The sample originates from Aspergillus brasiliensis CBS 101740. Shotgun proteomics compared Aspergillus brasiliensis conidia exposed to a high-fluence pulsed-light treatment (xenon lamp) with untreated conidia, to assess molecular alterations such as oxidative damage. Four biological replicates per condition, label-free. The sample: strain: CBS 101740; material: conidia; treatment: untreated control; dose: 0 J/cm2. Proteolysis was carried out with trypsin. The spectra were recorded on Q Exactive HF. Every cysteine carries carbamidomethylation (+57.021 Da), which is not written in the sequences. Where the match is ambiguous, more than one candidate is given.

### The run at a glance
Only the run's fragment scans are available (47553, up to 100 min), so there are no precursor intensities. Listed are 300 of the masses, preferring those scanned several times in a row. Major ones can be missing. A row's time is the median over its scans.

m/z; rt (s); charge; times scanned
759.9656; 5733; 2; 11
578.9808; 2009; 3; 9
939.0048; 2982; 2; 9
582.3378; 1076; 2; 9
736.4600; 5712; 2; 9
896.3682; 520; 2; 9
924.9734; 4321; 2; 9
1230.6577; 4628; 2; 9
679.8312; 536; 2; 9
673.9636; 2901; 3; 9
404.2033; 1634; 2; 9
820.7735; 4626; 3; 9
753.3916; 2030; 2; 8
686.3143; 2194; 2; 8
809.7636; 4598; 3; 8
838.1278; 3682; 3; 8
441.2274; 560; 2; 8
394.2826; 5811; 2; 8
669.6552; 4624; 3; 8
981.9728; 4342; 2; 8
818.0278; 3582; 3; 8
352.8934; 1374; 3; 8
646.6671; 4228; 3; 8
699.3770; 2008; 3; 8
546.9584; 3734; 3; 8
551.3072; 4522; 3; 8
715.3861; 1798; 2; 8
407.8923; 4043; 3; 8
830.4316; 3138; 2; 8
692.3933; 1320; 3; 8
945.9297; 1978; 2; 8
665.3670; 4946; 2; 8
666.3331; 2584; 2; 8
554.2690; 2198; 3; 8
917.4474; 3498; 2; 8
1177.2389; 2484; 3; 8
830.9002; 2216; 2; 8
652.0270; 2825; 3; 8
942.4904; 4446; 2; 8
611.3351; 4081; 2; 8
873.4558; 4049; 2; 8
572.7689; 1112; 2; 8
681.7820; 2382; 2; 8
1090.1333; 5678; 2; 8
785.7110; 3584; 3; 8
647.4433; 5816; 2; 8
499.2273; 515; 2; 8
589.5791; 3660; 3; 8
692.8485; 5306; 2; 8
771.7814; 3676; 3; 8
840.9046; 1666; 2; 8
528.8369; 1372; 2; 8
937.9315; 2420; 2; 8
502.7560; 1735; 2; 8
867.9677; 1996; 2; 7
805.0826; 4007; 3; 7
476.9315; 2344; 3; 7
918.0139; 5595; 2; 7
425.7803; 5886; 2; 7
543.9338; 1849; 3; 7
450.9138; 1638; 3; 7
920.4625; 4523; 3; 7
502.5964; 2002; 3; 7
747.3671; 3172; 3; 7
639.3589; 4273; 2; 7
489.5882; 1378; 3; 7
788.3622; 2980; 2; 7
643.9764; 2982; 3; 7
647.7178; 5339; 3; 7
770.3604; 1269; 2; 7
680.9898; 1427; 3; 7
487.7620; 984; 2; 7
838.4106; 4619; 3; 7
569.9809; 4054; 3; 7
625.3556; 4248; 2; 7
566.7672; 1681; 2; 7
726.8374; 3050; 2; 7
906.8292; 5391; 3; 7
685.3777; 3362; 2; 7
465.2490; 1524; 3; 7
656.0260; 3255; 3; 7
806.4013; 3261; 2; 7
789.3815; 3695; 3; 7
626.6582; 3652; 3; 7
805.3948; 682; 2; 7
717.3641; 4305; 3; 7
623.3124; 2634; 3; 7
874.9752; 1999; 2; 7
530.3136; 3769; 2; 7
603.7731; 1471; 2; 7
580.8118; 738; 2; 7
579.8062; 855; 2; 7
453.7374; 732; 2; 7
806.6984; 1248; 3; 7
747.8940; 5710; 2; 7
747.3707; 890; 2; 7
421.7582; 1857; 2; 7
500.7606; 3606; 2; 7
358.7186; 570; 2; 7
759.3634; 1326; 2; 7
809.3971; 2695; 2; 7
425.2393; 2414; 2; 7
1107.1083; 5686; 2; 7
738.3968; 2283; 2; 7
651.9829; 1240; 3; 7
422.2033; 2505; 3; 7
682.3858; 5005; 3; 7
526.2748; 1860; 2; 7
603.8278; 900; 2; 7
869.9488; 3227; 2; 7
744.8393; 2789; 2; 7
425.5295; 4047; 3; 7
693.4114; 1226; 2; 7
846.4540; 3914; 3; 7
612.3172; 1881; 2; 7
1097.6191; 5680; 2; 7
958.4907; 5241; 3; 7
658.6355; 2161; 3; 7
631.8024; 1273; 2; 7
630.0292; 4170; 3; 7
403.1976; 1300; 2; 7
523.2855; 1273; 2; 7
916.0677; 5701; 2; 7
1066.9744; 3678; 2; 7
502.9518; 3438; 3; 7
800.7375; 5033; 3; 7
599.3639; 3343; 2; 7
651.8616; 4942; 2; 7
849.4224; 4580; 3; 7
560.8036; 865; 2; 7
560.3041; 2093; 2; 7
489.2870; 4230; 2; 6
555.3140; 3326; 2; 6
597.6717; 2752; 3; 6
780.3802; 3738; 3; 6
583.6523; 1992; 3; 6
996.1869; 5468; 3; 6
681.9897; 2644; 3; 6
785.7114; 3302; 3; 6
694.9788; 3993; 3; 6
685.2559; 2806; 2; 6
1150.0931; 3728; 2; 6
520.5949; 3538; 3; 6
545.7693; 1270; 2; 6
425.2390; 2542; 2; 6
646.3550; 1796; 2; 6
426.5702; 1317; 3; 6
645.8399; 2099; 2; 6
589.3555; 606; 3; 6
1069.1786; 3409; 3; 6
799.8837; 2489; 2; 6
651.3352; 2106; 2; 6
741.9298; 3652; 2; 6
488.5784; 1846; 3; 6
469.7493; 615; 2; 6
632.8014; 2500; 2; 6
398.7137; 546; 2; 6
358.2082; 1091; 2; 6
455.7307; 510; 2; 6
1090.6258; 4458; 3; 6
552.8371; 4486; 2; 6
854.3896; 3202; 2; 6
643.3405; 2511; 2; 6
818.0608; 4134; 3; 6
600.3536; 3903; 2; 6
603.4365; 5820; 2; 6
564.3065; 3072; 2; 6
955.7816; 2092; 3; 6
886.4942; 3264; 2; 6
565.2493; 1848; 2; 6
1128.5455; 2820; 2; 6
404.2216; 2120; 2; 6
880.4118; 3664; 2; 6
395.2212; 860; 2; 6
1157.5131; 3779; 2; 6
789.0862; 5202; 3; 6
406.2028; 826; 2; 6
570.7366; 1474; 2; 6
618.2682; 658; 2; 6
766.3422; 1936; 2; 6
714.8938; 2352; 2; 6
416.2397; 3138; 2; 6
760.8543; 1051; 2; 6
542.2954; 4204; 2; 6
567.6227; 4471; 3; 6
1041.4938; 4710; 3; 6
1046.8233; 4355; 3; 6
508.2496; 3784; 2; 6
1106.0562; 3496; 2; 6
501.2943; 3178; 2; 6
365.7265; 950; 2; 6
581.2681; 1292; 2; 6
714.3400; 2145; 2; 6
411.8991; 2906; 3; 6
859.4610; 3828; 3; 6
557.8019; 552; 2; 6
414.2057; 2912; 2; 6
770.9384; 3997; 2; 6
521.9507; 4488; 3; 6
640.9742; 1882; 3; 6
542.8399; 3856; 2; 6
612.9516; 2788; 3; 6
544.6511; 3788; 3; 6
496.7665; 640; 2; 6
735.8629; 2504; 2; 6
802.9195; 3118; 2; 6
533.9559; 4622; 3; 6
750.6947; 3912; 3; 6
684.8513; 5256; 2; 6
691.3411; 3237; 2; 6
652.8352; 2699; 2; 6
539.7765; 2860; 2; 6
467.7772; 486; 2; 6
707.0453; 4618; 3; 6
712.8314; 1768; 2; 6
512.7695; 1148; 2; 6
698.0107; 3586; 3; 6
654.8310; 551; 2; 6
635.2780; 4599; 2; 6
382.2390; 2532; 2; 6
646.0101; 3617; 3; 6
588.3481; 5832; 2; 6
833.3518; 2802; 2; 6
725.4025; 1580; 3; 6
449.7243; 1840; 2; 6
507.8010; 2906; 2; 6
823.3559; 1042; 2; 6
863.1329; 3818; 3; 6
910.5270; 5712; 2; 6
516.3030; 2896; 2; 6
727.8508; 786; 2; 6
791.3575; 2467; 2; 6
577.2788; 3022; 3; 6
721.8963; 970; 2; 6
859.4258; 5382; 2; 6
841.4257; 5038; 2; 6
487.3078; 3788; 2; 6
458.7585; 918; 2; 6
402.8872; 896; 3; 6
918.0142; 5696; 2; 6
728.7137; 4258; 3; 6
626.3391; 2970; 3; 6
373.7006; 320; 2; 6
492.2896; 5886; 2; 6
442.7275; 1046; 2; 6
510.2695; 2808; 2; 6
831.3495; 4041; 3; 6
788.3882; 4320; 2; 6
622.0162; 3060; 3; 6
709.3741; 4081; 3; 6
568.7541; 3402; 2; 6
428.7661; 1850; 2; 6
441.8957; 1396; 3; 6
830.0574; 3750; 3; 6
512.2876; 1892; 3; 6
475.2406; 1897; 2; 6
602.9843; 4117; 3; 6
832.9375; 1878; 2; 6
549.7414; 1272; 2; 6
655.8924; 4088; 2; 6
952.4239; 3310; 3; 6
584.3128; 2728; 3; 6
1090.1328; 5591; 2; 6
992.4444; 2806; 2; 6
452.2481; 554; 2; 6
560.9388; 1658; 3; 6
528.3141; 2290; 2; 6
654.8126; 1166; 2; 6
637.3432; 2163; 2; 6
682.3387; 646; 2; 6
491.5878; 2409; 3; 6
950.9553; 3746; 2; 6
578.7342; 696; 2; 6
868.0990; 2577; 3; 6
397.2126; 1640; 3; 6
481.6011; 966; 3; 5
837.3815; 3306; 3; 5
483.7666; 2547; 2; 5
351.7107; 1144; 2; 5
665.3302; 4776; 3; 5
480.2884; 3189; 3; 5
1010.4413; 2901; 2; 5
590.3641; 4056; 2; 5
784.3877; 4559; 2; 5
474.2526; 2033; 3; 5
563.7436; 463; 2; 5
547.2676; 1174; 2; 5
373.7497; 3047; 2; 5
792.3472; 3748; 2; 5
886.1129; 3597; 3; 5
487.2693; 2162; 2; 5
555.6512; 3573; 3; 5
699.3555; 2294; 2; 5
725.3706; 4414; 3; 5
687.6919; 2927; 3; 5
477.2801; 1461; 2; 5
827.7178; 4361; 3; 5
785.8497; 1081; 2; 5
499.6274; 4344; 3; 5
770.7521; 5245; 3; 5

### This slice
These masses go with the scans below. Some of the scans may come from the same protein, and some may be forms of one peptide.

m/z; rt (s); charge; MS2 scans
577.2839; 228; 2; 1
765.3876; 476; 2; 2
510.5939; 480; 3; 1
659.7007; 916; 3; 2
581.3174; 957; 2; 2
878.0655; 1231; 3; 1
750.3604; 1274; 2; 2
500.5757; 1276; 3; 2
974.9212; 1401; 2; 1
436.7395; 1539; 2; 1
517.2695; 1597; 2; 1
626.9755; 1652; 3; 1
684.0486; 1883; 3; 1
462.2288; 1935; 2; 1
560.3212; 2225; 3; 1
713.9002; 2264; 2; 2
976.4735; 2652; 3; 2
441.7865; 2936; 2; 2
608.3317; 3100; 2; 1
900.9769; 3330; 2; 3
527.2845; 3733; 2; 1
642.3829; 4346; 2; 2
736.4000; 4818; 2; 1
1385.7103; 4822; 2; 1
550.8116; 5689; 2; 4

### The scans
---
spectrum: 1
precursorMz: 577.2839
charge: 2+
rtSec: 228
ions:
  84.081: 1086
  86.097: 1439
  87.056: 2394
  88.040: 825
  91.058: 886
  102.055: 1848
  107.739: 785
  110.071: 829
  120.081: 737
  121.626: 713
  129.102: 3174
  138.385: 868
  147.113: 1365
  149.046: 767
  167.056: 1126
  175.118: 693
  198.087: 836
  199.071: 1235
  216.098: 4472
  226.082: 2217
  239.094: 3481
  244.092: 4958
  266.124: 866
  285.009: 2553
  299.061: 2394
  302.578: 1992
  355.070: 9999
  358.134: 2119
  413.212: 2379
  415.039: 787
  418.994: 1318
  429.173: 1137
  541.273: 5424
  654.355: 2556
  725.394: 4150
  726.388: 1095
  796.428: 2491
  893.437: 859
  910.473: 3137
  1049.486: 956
Assignment: NENAAIGAHEK
Match probability: 99%
Fragment assignments: 147.113 -> y1, 413.212 -> y3, 541.273 -> y5, 654.355 -> y6, 725.394 -> y7, 796.428 -> y8, 910.473 -> y9, 244.092 -> b2, 358.134 -> b3, 429.173 -> b4, 129.102 -> y1-H2O, 893.437 -> y9-NH3, 226.082 -> b2-H2O, 87.056 -> a1, 216.098 -> a2, 266.124 -> GAH internal, 84.081 -> Imm-K-NH3, 86.097 -> Imm-L/I, 102.055 -> Imm-E, 110.071 -> Imm-H

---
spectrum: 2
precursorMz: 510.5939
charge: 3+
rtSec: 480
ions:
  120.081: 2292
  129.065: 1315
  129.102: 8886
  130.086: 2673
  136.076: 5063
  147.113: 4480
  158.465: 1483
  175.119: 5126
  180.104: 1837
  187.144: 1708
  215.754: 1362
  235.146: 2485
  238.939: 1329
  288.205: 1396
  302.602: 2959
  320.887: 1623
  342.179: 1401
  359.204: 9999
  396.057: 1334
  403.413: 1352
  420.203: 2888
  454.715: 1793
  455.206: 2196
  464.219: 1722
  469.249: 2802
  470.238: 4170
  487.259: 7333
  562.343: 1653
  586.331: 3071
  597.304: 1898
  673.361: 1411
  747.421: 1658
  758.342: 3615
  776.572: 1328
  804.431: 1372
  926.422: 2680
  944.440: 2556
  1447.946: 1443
Assignment: QIRDTENSVQPSR
Match probability: 90%
Fragment assignments: 175.119 -> y1, 359.204 -> y3, 180.104 -> y3 2+, 487.259 -> y4, 586.331 -> y5, 673.361 -> y6, 944.440 -> b8, 342.179 -> y3-NH3, 469.249 -> y4-H2O, 470.238 -> y4-NH3, 597.304 -> b5-NH3, 420.203 -> b7-H2O 2+, 926.422 -> b8-H2O, 464.219 -> b8-NH3 2+

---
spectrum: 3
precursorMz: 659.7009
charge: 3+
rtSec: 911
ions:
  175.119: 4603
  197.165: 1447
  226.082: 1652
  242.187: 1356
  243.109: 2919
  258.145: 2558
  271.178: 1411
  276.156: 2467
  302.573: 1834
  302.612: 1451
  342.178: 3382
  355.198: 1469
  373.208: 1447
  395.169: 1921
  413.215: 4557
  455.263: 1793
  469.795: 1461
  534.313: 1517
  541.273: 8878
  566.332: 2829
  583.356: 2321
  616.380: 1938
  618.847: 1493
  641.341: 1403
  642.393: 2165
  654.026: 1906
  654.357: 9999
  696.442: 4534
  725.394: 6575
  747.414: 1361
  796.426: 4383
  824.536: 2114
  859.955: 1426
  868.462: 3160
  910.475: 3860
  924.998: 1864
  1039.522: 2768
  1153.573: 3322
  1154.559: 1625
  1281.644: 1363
Relative to scan 1, this peptide measures about 823.53 Da heavier. The peaks in common include scan 1's y3, y5, y6, y7, y8 and y9.
Assignment: KLNQVIKNENAAIGAHEK
Match probability: 99%
Fragment assignments: 276.156 -> y2, 413.215 -> y3, 541.273 -> y5, 654.357 -> y6, 725.394 -> y7, 796.426 -> y8, 910.475 -> y9, 1039.522 -> y10, 1153.573 -> y11, 1281.644 -> y12, 641.341 -> y12 2+, 868.462 -> y16 2+, 924.998 -> y17 2+, 242.187 -> b2, 583.356 -> b5, 696.442 -> b6, 824.536 -> b7, 469.795 -> b8 2+, 534.313 -> b9 2+, 747.414 -> b14 2+, 258.145 -> y2-H2O, 859.955 -> y16-NH3 2+, 566.332 -> b5-NH3, 654.026 -> prec-NH3 3+, 243.109 -> NQ internal, 342.178 -> NQV internal, 395.169 -> GAHE internal, 455.263 -> LNQV internal

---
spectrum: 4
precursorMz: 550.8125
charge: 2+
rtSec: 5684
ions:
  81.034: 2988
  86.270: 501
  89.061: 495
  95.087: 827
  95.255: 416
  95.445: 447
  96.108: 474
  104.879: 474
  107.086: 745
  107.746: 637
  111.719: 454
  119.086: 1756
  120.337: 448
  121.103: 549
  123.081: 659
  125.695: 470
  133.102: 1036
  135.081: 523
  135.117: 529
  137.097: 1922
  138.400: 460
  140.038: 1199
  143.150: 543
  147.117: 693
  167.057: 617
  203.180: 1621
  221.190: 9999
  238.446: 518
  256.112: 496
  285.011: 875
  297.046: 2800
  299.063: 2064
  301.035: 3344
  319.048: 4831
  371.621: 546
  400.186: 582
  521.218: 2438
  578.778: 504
Assignment: AQEAERLRK
Match probability: 40%
Fragment assignments: 400.186 -> b4

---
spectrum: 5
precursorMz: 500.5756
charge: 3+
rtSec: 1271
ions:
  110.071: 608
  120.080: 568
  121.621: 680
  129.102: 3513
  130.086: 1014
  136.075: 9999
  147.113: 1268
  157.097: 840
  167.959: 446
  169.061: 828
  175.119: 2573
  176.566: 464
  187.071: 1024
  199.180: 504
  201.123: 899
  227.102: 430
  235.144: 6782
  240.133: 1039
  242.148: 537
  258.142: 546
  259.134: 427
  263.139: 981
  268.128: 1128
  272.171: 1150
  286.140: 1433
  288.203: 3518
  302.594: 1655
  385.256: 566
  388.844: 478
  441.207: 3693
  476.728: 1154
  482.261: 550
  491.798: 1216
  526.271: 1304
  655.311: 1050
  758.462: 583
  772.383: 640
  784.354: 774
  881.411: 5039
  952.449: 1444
Assignment: YVEGVAPEEHVDR
Match probability: 99%
Fragment assignments: 175.119 -> y1, 526.271 -> y4, 655.311 -> y5, 784.354 -> y6, 881.411 -> y7, 441.207 -> y7 2+, 952.449 -> y8, 476.728 -> y8 2+, 263.139 -> b2, 235.144 -> a2, 129.102 -> GV-CO internal, 157.097 -> GV internal, 169.061 -> EG-H2O internal, 187.071 -> EG internal, 227.102 -> PE internal, 268.128 -> VEG-H2O internal, 286.140 -> VEG internal, 110.071 -> Imm-H, 136.075 -> Imm-Y

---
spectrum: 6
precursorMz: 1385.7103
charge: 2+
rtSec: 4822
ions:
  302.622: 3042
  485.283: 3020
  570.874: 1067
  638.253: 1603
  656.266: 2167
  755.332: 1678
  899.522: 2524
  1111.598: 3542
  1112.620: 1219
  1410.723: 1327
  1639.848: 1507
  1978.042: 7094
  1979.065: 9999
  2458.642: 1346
Assignment: SWESTTVPIQSAAGELPDSTLLPAAAR via the M+2 peak
Match probability: 60%
Fragment assignments: 485.283 -> y5, 899.522 -> y9, 1111.598 -> y11, 1639.848 -> y17, 1978.042 -> y20

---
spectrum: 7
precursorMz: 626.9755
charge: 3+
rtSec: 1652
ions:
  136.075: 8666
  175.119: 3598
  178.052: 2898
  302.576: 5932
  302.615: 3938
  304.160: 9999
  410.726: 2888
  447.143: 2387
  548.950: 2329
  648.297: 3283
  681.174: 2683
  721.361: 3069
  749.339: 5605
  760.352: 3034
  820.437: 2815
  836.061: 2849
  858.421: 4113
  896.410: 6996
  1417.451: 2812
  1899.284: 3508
Assignment: YPGRPQGQVFTSAADER
Match probability: 90%
Fragment assignments: 175.119 -> y1, 304.160 -> y2, 648.297 -> y6, 749.339 -> y7, 896.410 -> y8, 858.421 -> y16 2+, 136.075 -> Imm-Y

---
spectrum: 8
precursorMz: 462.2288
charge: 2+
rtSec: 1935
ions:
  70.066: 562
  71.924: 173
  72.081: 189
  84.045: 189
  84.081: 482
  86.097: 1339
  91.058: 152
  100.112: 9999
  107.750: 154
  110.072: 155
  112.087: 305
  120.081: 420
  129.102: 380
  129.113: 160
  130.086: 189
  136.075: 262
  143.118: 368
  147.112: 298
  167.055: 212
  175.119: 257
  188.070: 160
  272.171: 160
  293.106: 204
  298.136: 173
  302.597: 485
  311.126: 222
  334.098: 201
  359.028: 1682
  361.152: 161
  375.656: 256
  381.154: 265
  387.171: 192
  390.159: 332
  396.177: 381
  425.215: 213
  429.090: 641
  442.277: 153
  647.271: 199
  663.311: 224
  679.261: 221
Assignment: TLSETMNK
Match probability: 30%
Fragment assignments: 147.112 -> y1, 663.311 -> b6, 129.102 -> y1-H2O, 130.086 -> y1-NH3, 84.045 -> Imm-E-H2O, 84.081 -> Imm-K-NH3, 86.097 -> Imm-L/I

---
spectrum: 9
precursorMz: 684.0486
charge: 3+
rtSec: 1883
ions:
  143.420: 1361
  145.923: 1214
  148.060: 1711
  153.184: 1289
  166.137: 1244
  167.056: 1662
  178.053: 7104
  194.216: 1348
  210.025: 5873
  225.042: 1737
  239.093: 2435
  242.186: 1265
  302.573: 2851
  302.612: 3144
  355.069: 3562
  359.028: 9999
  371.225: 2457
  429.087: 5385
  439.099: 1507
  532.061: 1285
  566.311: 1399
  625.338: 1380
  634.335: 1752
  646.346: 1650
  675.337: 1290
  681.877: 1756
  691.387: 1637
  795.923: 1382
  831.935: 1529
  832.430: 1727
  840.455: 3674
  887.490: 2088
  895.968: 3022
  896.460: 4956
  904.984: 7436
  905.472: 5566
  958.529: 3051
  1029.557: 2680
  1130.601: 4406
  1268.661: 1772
Assignment: LKEALDIHTAAVIERNEK
Match probability: 90%
Fragment assignments: 675.337 -> y5, 887.490 -> y7, 958.529 -> y8, 1029.557 -> y9, 1130.601 -> y10, 634.335 -> y11 2+, 840.455 -> y15 2+, 904.984 -> y16 2+, 646.346 -> y17 3+, 242.186 -> b2, 371.225 -> b3, 625.338 -> y11-H2O 2+, 681.877 -> y12-H2O 2+, 795.923 -> y14-H2O 2+, 831.935 -> y15-NH3 2+, 895.968 -> y16-H2O 2+, 896.460 -> y16-NH3 2+, 832.430 -> y15-NH3 2+ 13C

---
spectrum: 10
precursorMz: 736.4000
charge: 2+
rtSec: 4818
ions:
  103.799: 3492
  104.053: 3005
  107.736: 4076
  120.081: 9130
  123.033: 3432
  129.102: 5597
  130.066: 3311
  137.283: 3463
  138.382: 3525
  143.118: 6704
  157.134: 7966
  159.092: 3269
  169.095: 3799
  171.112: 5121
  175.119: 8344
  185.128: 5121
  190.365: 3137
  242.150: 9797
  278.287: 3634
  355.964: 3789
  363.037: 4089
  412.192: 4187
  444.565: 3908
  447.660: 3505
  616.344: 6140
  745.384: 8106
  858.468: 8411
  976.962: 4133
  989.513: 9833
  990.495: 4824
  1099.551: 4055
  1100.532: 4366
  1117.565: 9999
Assignment: AIGIQMLEEAIQR
Match probability: 99%
Fragment assignments: 175.119 -> y1, 616.344 -> y5, 745.384 -> y6, 858.468 -> y7, 989.513 -> y8, 1117.565 -> y9, 185.128 -> b2, 242.150 -> b3, 1099.551 -> y9-H2O, 1100.532 -> y9-NH3, 157.134 -> a2, 143.118 -> IG-CO internal, 171.112 -> IG internal, 104.053 -> Imm-M

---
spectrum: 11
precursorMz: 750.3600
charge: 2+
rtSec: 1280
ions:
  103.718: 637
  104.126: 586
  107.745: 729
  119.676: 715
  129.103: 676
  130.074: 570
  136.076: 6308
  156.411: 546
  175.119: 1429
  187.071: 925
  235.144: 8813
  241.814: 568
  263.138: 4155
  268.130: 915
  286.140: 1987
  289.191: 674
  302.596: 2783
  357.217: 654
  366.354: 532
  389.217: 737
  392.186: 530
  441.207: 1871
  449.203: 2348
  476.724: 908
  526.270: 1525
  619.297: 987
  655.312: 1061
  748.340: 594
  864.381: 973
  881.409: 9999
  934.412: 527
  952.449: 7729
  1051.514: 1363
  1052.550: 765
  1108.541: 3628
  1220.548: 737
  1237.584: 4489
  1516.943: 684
Same neutral mass as scan 5, at another charge and at about the same time. Recurring here: that scan's b2, y1, y4, y5, y7, y7 2+, y8 and y8 2+.
Assignment: YVEGVAPEEHVDR
Match probability: 99%
Fragment assignments: 175.119 -> y1, 389.217 -> y3, 526.270 -> y4, 655.312 -> y5, 881.409 -> y7, 441.207 -> y7 2+, 952.449 -> y8, 476.724 -> y8 2+, 1051.514 -> y9, 1108.541 -> y10, 1237.584 -> y11, 263.138 -> b2, 392.186 -> b3, 449.203 -> b4, 619.297 -> b6, 864.381 -> y7-NH3, 1220.548 -> y11-NH3, 235.144 -> a2, 187.071 -> EG internal, 268.130 -> VEG-H2O internal, 286.140 -> VEG internal, 136.076 -> Imm-Y

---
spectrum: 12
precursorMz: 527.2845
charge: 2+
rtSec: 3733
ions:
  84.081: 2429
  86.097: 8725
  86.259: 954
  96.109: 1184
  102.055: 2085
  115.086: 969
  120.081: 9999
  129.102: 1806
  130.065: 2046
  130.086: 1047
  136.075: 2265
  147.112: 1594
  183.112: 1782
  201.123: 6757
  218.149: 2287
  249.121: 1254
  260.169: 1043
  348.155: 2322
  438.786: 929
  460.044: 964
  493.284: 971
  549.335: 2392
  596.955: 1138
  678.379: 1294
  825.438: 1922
Assignment: EVFEAFLAK
Match probability: 99%
Fragment assignments: 147.112 -> y1, 218.149 -> y2, 549.335 -> y5, 678.379 -> y6, 825.438 -> y7, 129.102 -> y1-H2O, 130.086 -> y1-NH3, 102.055 -> a1, 201.123 -> a2, 348.155 -> FEA internal, 84.081 -> Imm-K-NH3, 86.097 -> Imm-L/I, 120.081 -> Imm-F

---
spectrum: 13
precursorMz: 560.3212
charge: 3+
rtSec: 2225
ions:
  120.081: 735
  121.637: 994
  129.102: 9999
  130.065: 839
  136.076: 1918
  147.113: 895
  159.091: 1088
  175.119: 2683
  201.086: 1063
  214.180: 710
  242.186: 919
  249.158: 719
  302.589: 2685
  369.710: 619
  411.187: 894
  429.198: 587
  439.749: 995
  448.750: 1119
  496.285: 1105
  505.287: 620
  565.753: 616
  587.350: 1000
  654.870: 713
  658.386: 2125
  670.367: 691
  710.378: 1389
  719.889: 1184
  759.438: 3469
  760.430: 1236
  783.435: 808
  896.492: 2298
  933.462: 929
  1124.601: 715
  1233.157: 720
Relative to scan 9, this peptide measures about 371.18 Da lighter. Shared peaks include that scan's b2. Moved by the same mass, divided by the ion's charge: that scan's y8 to 587.350 (y5 here), y9 to 658.386 (y6 here), y11 2+ to 448.750 (y8 2+ here), y15 2+ to 654.870 (y12 2+ here).
Assignment: LKEALDIHTAAVIER
Match probability: 99%
Fragment assignments: 175.119 -> y1, 587.350 -> y5, 658.386 -> y6, 759.438 -> y7, 896.492 -> y8, 448.750 -> y8 2+, 505.287 -> y9 2+, 1124.601 -> y10, 654.870 -> y12 2+, 783.435 -> y14 2+, 242.186 -> b2, 439.749 -> y8-H2O 2+, 496.285 -> y9-H2O 2+, 710.378 -> y13-H2O 2+, 201.086 -> EA internal, 429.198 -> EALD internal

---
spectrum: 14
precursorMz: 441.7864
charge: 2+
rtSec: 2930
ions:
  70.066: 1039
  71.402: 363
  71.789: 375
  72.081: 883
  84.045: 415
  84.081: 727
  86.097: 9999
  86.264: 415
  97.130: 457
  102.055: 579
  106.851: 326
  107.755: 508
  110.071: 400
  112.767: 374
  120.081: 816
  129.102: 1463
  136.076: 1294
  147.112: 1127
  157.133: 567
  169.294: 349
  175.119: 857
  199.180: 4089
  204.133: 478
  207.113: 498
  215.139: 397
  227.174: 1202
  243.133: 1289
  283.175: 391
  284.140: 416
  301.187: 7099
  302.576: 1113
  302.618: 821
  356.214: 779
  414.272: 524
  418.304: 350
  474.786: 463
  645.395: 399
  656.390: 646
Assignment: ILEIIPGK
Match probability: 99%
Fragment assignments: 147.112 -> y1, 204.133 -> y2, 301.187 -> y3, 414.272 -> y4, 656.390 -> y6, 227.174 -> b2, 356.214 -> b3, 129.102 -> y1-H2O, 283.175 -> y3-H2O, 199.180 -> a2, 215.139 -> LE-CO internal, 243.133 -> LE internal, 70.066 -> Imm-P, 84.045 -> Imm-E-H2O, 84.081 -> Imm-K-NH3, 86.097 -> Imm-L/I, 102.055 -> Imm-E

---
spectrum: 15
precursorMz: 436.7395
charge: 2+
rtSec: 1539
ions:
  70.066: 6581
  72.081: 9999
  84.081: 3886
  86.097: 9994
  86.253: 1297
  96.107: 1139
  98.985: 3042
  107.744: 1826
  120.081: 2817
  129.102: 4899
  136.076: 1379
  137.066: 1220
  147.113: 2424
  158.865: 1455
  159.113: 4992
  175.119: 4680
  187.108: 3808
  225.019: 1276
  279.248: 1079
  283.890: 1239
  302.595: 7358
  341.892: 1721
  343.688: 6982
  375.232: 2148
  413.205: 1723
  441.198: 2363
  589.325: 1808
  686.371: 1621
Assignment: VSPEDVVK
Match probability: 95%
Fragment assignments: 147.113 -> y1, 589.325 -> y5, 686.371 -> y6, 343.688 -> y6 2+, 187.108 -> b2, 413.205 -> b4, 129.102 -> y1-H2O, 159.113 -> a2, 441.198 -> PEDV internal, 70.066 -> Imm-P, 72.081 -> Imm-V, 84.081 -> Imm-K-NH3

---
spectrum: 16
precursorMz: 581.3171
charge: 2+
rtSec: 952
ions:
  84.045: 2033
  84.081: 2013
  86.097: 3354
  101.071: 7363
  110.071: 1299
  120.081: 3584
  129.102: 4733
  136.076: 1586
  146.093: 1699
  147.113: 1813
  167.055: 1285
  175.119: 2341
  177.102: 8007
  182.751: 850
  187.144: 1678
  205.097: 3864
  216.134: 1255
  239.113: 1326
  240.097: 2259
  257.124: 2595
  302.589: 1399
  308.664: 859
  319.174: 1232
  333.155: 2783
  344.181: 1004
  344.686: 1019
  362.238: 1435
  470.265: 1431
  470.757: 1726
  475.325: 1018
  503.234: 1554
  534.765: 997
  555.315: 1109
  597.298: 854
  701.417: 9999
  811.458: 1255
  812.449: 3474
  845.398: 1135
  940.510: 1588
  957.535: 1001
Assignment: GFQQPELSKK
Match probability: 99%
Fragment assignments: 147.113 -> y1, 362.238 -> y3, 475.325 -> y4, 701.417 -> y6, 957.535 -> y8, 205.097 -> b2, 333.155 -> b3, 129.102 -> y1-H2O, 811.458 -> y7-H2O, 812.449 -> y7-NH3, 940.510 -> y8-NH3, 470.265 -> y8-H2O 2+, 470.757 -> y8-NH3 2+, 177.102 -> a2, 216.134 -> SK internal, 257.124 -> QQ internal, 555.315 -> PELSK internal, 84.045 -> Imm-E-H2O, 84.081 -> Imm-K-NH3, 86.097 -> Imm-L/I, 101.071 -> Imm-Q, 120.081 -> Imm-F

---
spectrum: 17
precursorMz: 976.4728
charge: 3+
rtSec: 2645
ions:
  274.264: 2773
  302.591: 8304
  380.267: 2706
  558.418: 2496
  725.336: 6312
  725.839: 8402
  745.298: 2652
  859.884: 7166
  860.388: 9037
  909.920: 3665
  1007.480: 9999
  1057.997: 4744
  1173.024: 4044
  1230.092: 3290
Assignment: VLEQLDDTPVVPGDSPHEYDRTSTTR
Match probability: 60%
Fragment assignments: 725.336 -> y12 2+, 859.884 -> y15 2+, 1007.480 -> y18 2+, 1057.997 -> y19 2+, 1173.024 -> y21 2+, 725.839 -> y12 2+ 13C, 860.388 -> y15 2+ 13C

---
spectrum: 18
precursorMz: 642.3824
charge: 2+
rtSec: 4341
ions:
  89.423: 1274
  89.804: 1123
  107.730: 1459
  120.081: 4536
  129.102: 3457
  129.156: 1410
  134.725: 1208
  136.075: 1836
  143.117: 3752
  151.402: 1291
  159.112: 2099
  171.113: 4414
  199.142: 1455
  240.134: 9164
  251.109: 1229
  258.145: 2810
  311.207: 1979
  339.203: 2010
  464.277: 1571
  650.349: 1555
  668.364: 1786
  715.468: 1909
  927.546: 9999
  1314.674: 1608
Assignment: GLSVPDTGLALLK
Match probability: 90%
Fragment assignments: 715.468 -> y7, 927.546 -> y9, 464.277 -> y9 2+, 171.113 -> b2, 258.145 -> b3, 129.102 -> y1-H2O, 240.134 -> b3-H2O, 339.203 -> b4-H2O, 143.117 -> a2

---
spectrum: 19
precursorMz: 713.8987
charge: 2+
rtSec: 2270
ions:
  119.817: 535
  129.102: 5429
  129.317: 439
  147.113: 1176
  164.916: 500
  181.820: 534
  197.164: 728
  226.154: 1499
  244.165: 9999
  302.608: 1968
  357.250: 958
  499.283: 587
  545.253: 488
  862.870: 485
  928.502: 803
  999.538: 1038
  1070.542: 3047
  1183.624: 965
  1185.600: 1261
Assignment: KLDAANAASLDIPK
Match probability: 90%
Fragment assignments: 147.113 -> y1, 244.165 -> y2, 357.250 -> y3, 928.502 -> y9, 999.538 -> y10, 1185.600 -> y12, 499.283 -> b5, 1070.542 -> b11, 1183.624 -> b12, 129.102 -> y1-H2O, 226.154 -> y2-H2O

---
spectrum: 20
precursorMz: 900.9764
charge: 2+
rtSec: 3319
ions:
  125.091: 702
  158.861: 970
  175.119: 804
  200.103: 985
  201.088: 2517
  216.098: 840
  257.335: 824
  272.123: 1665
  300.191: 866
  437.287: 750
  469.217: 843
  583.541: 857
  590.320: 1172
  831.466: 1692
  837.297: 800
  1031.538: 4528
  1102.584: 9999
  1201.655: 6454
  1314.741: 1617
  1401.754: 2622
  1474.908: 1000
Assignment: AEAQSLVAEAQLTNVTR
Match probability: 99%
Fragment assignments: 175.119 -> y1, 590.320 -> y5, 831.466 -> y7, 1031.538 -> y9, 1102.584 -> y10, 1201.655 -> y11, 1314.741 -> y12, 1401.754 -> y13, 201.088 -> b2, 272.123 -> b3, 200.103 -> AQ internal, 216.098 -> QS internal, 300.191 -> SLV internal

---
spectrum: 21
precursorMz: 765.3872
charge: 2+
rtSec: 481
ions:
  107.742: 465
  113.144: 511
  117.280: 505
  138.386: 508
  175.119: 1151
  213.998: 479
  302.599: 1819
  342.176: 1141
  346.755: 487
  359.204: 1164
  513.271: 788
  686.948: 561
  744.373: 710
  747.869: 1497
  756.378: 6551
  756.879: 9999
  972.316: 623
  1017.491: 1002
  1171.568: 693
Assignment: QIRDTENSVQPSR
Match probability: 90%
Fragment assignments: 175.119 -> y1, 359.204 -> y3, 1017.491 -> y9, 513.271 -> b4, 1171.568 -> b10, 342.176 -> y3-NH3, 756.378 -> prec-H2O 2+, 756.879 -> prec-NH3 2+

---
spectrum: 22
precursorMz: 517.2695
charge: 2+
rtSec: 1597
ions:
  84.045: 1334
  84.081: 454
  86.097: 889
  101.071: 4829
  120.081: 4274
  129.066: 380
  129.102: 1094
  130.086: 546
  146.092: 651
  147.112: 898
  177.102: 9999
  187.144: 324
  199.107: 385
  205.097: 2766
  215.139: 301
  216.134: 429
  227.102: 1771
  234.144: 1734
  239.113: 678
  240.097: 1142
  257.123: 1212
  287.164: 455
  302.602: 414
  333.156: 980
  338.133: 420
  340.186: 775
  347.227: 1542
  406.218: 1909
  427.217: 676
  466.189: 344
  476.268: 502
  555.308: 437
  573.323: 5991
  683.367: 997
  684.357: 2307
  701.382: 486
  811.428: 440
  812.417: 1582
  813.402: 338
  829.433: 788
Against scan 16, the neutral mass is about 128.10 Da lighter. The peaks in common include scan 16's b2, b3 and y1. Moved by the same mass: that scan's y3 to 234.144 (y2 here), y4 to 347.227 (y3 here), y6 to 573.323 (y5 here), y8 to 829.433 (y7 here).
Assignment: GFQQPELSK
Match probability: 99%
Fragment assignments: 147.112 -> y1, 234.144 -> y2, 347.227 -> y3, 476.268 -> y4, 573.323 -> y5, 287.164 -> y5 2+, 701.382 -> y6, 829.433 -> y7, 205.097 -> b2, 333.156 -> b3, 129.102 -> y1-H2O, 130.086 -> y1-NH3, 216.134 -> y2-H2O, 555.308 -> y5-H2O, 683.367 -> y6-H2O, 684.357 -> y6-NH3, 811.428 -> y7-H2O, 812.417 -> y7-NH3, 406.218 -> y7-H2O 2+, 177.102 -> a2, 199.107 -> PE-CO internal, 227.102 -> PE internal, 257.123 -> QQ internal, 340.186 -> PEL internal, 427.217 -> PELS internal, 84.045 -> Imm-E-H2O, 84.081 -> Imm-K-NH3, 86.097 -> Imm-L/I, 101.071 -> Imm-Q, 120.081 -> Imm-F

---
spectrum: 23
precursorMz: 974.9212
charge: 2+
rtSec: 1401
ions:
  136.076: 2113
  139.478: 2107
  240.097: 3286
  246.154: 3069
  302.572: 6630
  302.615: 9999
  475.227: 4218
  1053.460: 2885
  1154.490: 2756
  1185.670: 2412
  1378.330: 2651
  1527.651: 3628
Assignment: EQYTNGTTTGAYADGGDAR via the M+1 peak
Match probability: 90%
Fragment assignments: 246.154 -> y2, 475.227 -> y5, 1154.490 -> y12, 1527.651 -> y16, 1053.460 -> b10, 240.097 -> b2-H2O, 136.076 -> Imm-Y

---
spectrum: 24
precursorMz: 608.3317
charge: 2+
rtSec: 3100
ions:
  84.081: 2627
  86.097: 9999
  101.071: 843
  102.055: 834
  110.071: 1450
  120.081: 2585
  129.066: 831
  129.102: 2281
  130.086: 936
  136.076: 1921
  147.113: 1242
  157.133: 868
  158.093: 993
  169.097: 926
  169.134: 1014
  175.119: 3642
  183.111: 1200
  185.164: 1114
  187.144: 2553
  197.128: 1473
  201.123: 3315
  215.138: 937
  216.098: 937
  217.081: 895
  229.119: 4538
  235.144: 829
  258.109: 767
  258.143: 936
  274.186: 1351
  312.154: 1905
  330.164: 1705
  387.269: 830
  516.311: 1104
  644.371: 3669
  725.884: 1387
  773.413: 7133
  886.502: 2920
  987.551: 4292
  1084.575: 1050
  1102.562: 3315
Assignment: IDTLEQELVR
Match probability: 99%
Fragment assignments: 175.119 -> y1, 274.186 -> y2, 387.269 -> y3, 516.311 -> y4, 644.371 -> y5, 773.413 -> y6, 886.502 -> y7, 987.551 -> y8, 1102.562 -> y9, 229.119 -> b2, 330.164 -> b3, 158.093 -> y1-NH3, 1084.575 -> y9-H2O, 312.154 -> b3-H2O, 201.123 -> a2, 187.144 -> TL-CO internal, 197.128 -> TL-H2O internal, 215.138 -> TL internal, 217.081 -> DT internal, 258.109 -> EQ internal, 86.097 -> Imm-L/I, 101.071 -> Imm-Q, 102.055 -> Imm-E

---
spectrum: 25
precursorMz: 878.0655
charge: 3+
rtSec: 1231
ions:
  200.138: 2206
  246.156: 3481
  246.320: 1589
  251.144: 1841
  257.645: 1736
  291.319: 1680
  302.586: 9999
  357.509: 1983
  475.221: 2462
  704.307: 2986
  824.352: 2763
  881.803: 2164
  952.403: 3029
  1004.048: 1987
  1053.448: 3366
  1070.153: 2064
Assignment: QVNGAGREQYTNGTTTGAYADGGDAR via the M+2 peak
Match probability: 20%
Other possibilities: QVN(deam)GAGREQYTNGTTTGAYADGGDAR via the M+1 peak [20%]; QVNGAGREQYTN(deam)GTTTGAYADGGDAR via the M+1 peak [20%]
Fragment assignments for the leading candidate: 246.156 -> y2, 475.221 -> y5, 824.352 -> y8, 952.403 -> y10, 1053.448 -> y11, 200.138 -> a2

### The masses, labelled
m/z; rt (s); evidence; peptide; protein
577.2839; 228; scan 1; NENAAIGAHEK; Sphingolipid long chain base-responsive protein LSP1 (A0A1L9V0Y8)
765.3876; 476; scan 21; QIRDTENSVQPSR; Sphingolipid long chain base-responsive protein LSP1 (A0A1L9V0Y8)
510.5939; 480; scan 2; QIRDTENSVQPSR; Sphingolipid long chain base-responsive protein LSP1 (A0A1L9V0Y8)
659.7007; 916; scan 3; KLNQVIKNENAAIGAHEK; Sphingolipid long chain base-responsive protein LSP1 (A0A1L9V0Y8)
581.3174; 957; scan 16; GFQQPELSKK; Sphingolipid long chain base-responsive protein LSP1 (A0A1L9V0Y8)
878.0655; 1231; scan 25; QVNGAGREQYTNGTTTGAYADGGDAR via the M+2 peak (only a guess); Sphingolipid long chain base-responsive protein LSP1 (A0A1L9V0Y8), if the peptide is right
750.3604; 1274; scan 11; YVEGVAPEEHVDR; Sphingolipid long chain base-responsive protein LSP1 (A0A1L9V0Y8)
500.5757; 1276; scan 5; YVEGVAPEEHVDR; Sphingolipid long chain base-responsive protein LSP1 (A0A1L9V0Y8)
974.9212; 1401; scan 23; EQYTNGTTTGAYADGGDAR via the M+1 peak; Sphingolipid long chain base-responsive protein LSP1 (A0A1L9V0Y8)
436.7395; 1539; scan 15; VSPEDVVK; Eukaryotic translation initiation factor 2 subunit alpha (A0A1L9UW80)
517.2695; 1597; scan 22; GFQQPELSK; Sphingolipid long chain base-responsive protein LSP1 (A0A1L9V0Y8)
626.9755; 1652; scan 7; YPGRPQGQVFTSAADER; Sphingolipid long chain base-responsive protein LSP1 (A0A1L9V0Y8)
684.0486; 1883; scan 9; LKEALDIHTAAVIERNEK; Sphingolipid long chain base-responsive protein LSP1 (A0A1L9V0Y8)
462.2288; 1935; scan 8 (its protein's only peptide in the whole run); TLSETMNK (only a guess); PH domain-containing protein (A0A1L9UY71), if the peptide is right (rests on one peptide)
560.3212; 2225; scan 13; LKEALDIHTAAVIER; Sphingolipid long chain base-responsive protein LSP1 (A0A1L9V0Y8)
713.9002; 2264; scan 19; KLDAANAASLDIPK; Transaldolase (A0A1L9ULK4)
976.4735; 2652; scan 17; VLEQLDDTPVVPGDSPHEYDRTSTTR (uncertain); Sphingolipid long chain base-responsive protein LSP1 (A0A1L9V0Y8), if the peptide is right
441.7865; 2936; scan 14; ILEIIPGK; Transaldolase (A0A1L9ULK4)
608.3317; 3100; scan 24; IDTLEQELVR; Sphingolipid long chain base-responsive protein LSP1 (A0A1L9V0Y8)
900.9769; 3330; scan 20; AEAQSLVAEAQLTNVTR; Sphingolipid long chain base-responsive protein LSP1 (A0A1L9V0Y8)
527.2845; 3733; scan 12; EVFEAFLAK; Farnesyl pyrophosphate synthase (A0A1L9UVQ0)
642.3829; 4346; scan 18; GLSVPDTGLALLK; Farnesyl pyrophosphate synthase (A0A1L9UVQ0)
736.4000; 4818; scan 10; AIGIQMLEEAIQR; Eukaryotic translation initiation factor 2 subunit alpha (A0A1L9UW80)
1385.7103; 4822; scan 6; SWESTTVPIQSAAGELPDSTLLPAAAR via the M+2 peak (uncertain); Sphingolipid long chain base-responsive protein LSP1 (A0A1L9V0Y8), if the peptide is right
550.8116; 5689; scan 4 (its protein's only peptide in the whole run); AQEAERLRK (only a guess); Stress response protein NST1 (A0A1L9UJW2), if the peptide is right (rests on one peptide)

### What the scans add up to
- Scans 1, 2, 3, 5, 7, 9, 11, 13, 16, 20, 21, 22, 23 and 24: 12 peptides of Sphingolipid long chain base-responsive protein LSP1 (ASPBRDRAFT_25232, A0A1L9V0Y8). These scans cover residues 401-427, 485-497, 520-546, 549-566, 722-753 and 793-809 of its 898 residues. Scans 6, 17 and 25 may belong here too.
- Scans 10 and 15: 2 peptides of Eukaryotic translation initiation factor 2 subunit alpha (ASPBRDRAFT_38217, A0A1L9UW80). These scans cover residues 90-97 and 238-250 of its 308 residues.
- Scans 12 and 18: 2 peptides of Farnesyl pyrophosphate synthase (ASPBRDRAFT_192017, A0A1L9UVQ0). These scans cover residues 53-65 and 332-340 of its 346 residues.
- Scans 14 and 19: 2 peptides of Transaldolase (ASPBRDRAFT_175619, A0A1L9ULK4). These scans cover residues 86-93 and 263-276 of its 324 residues.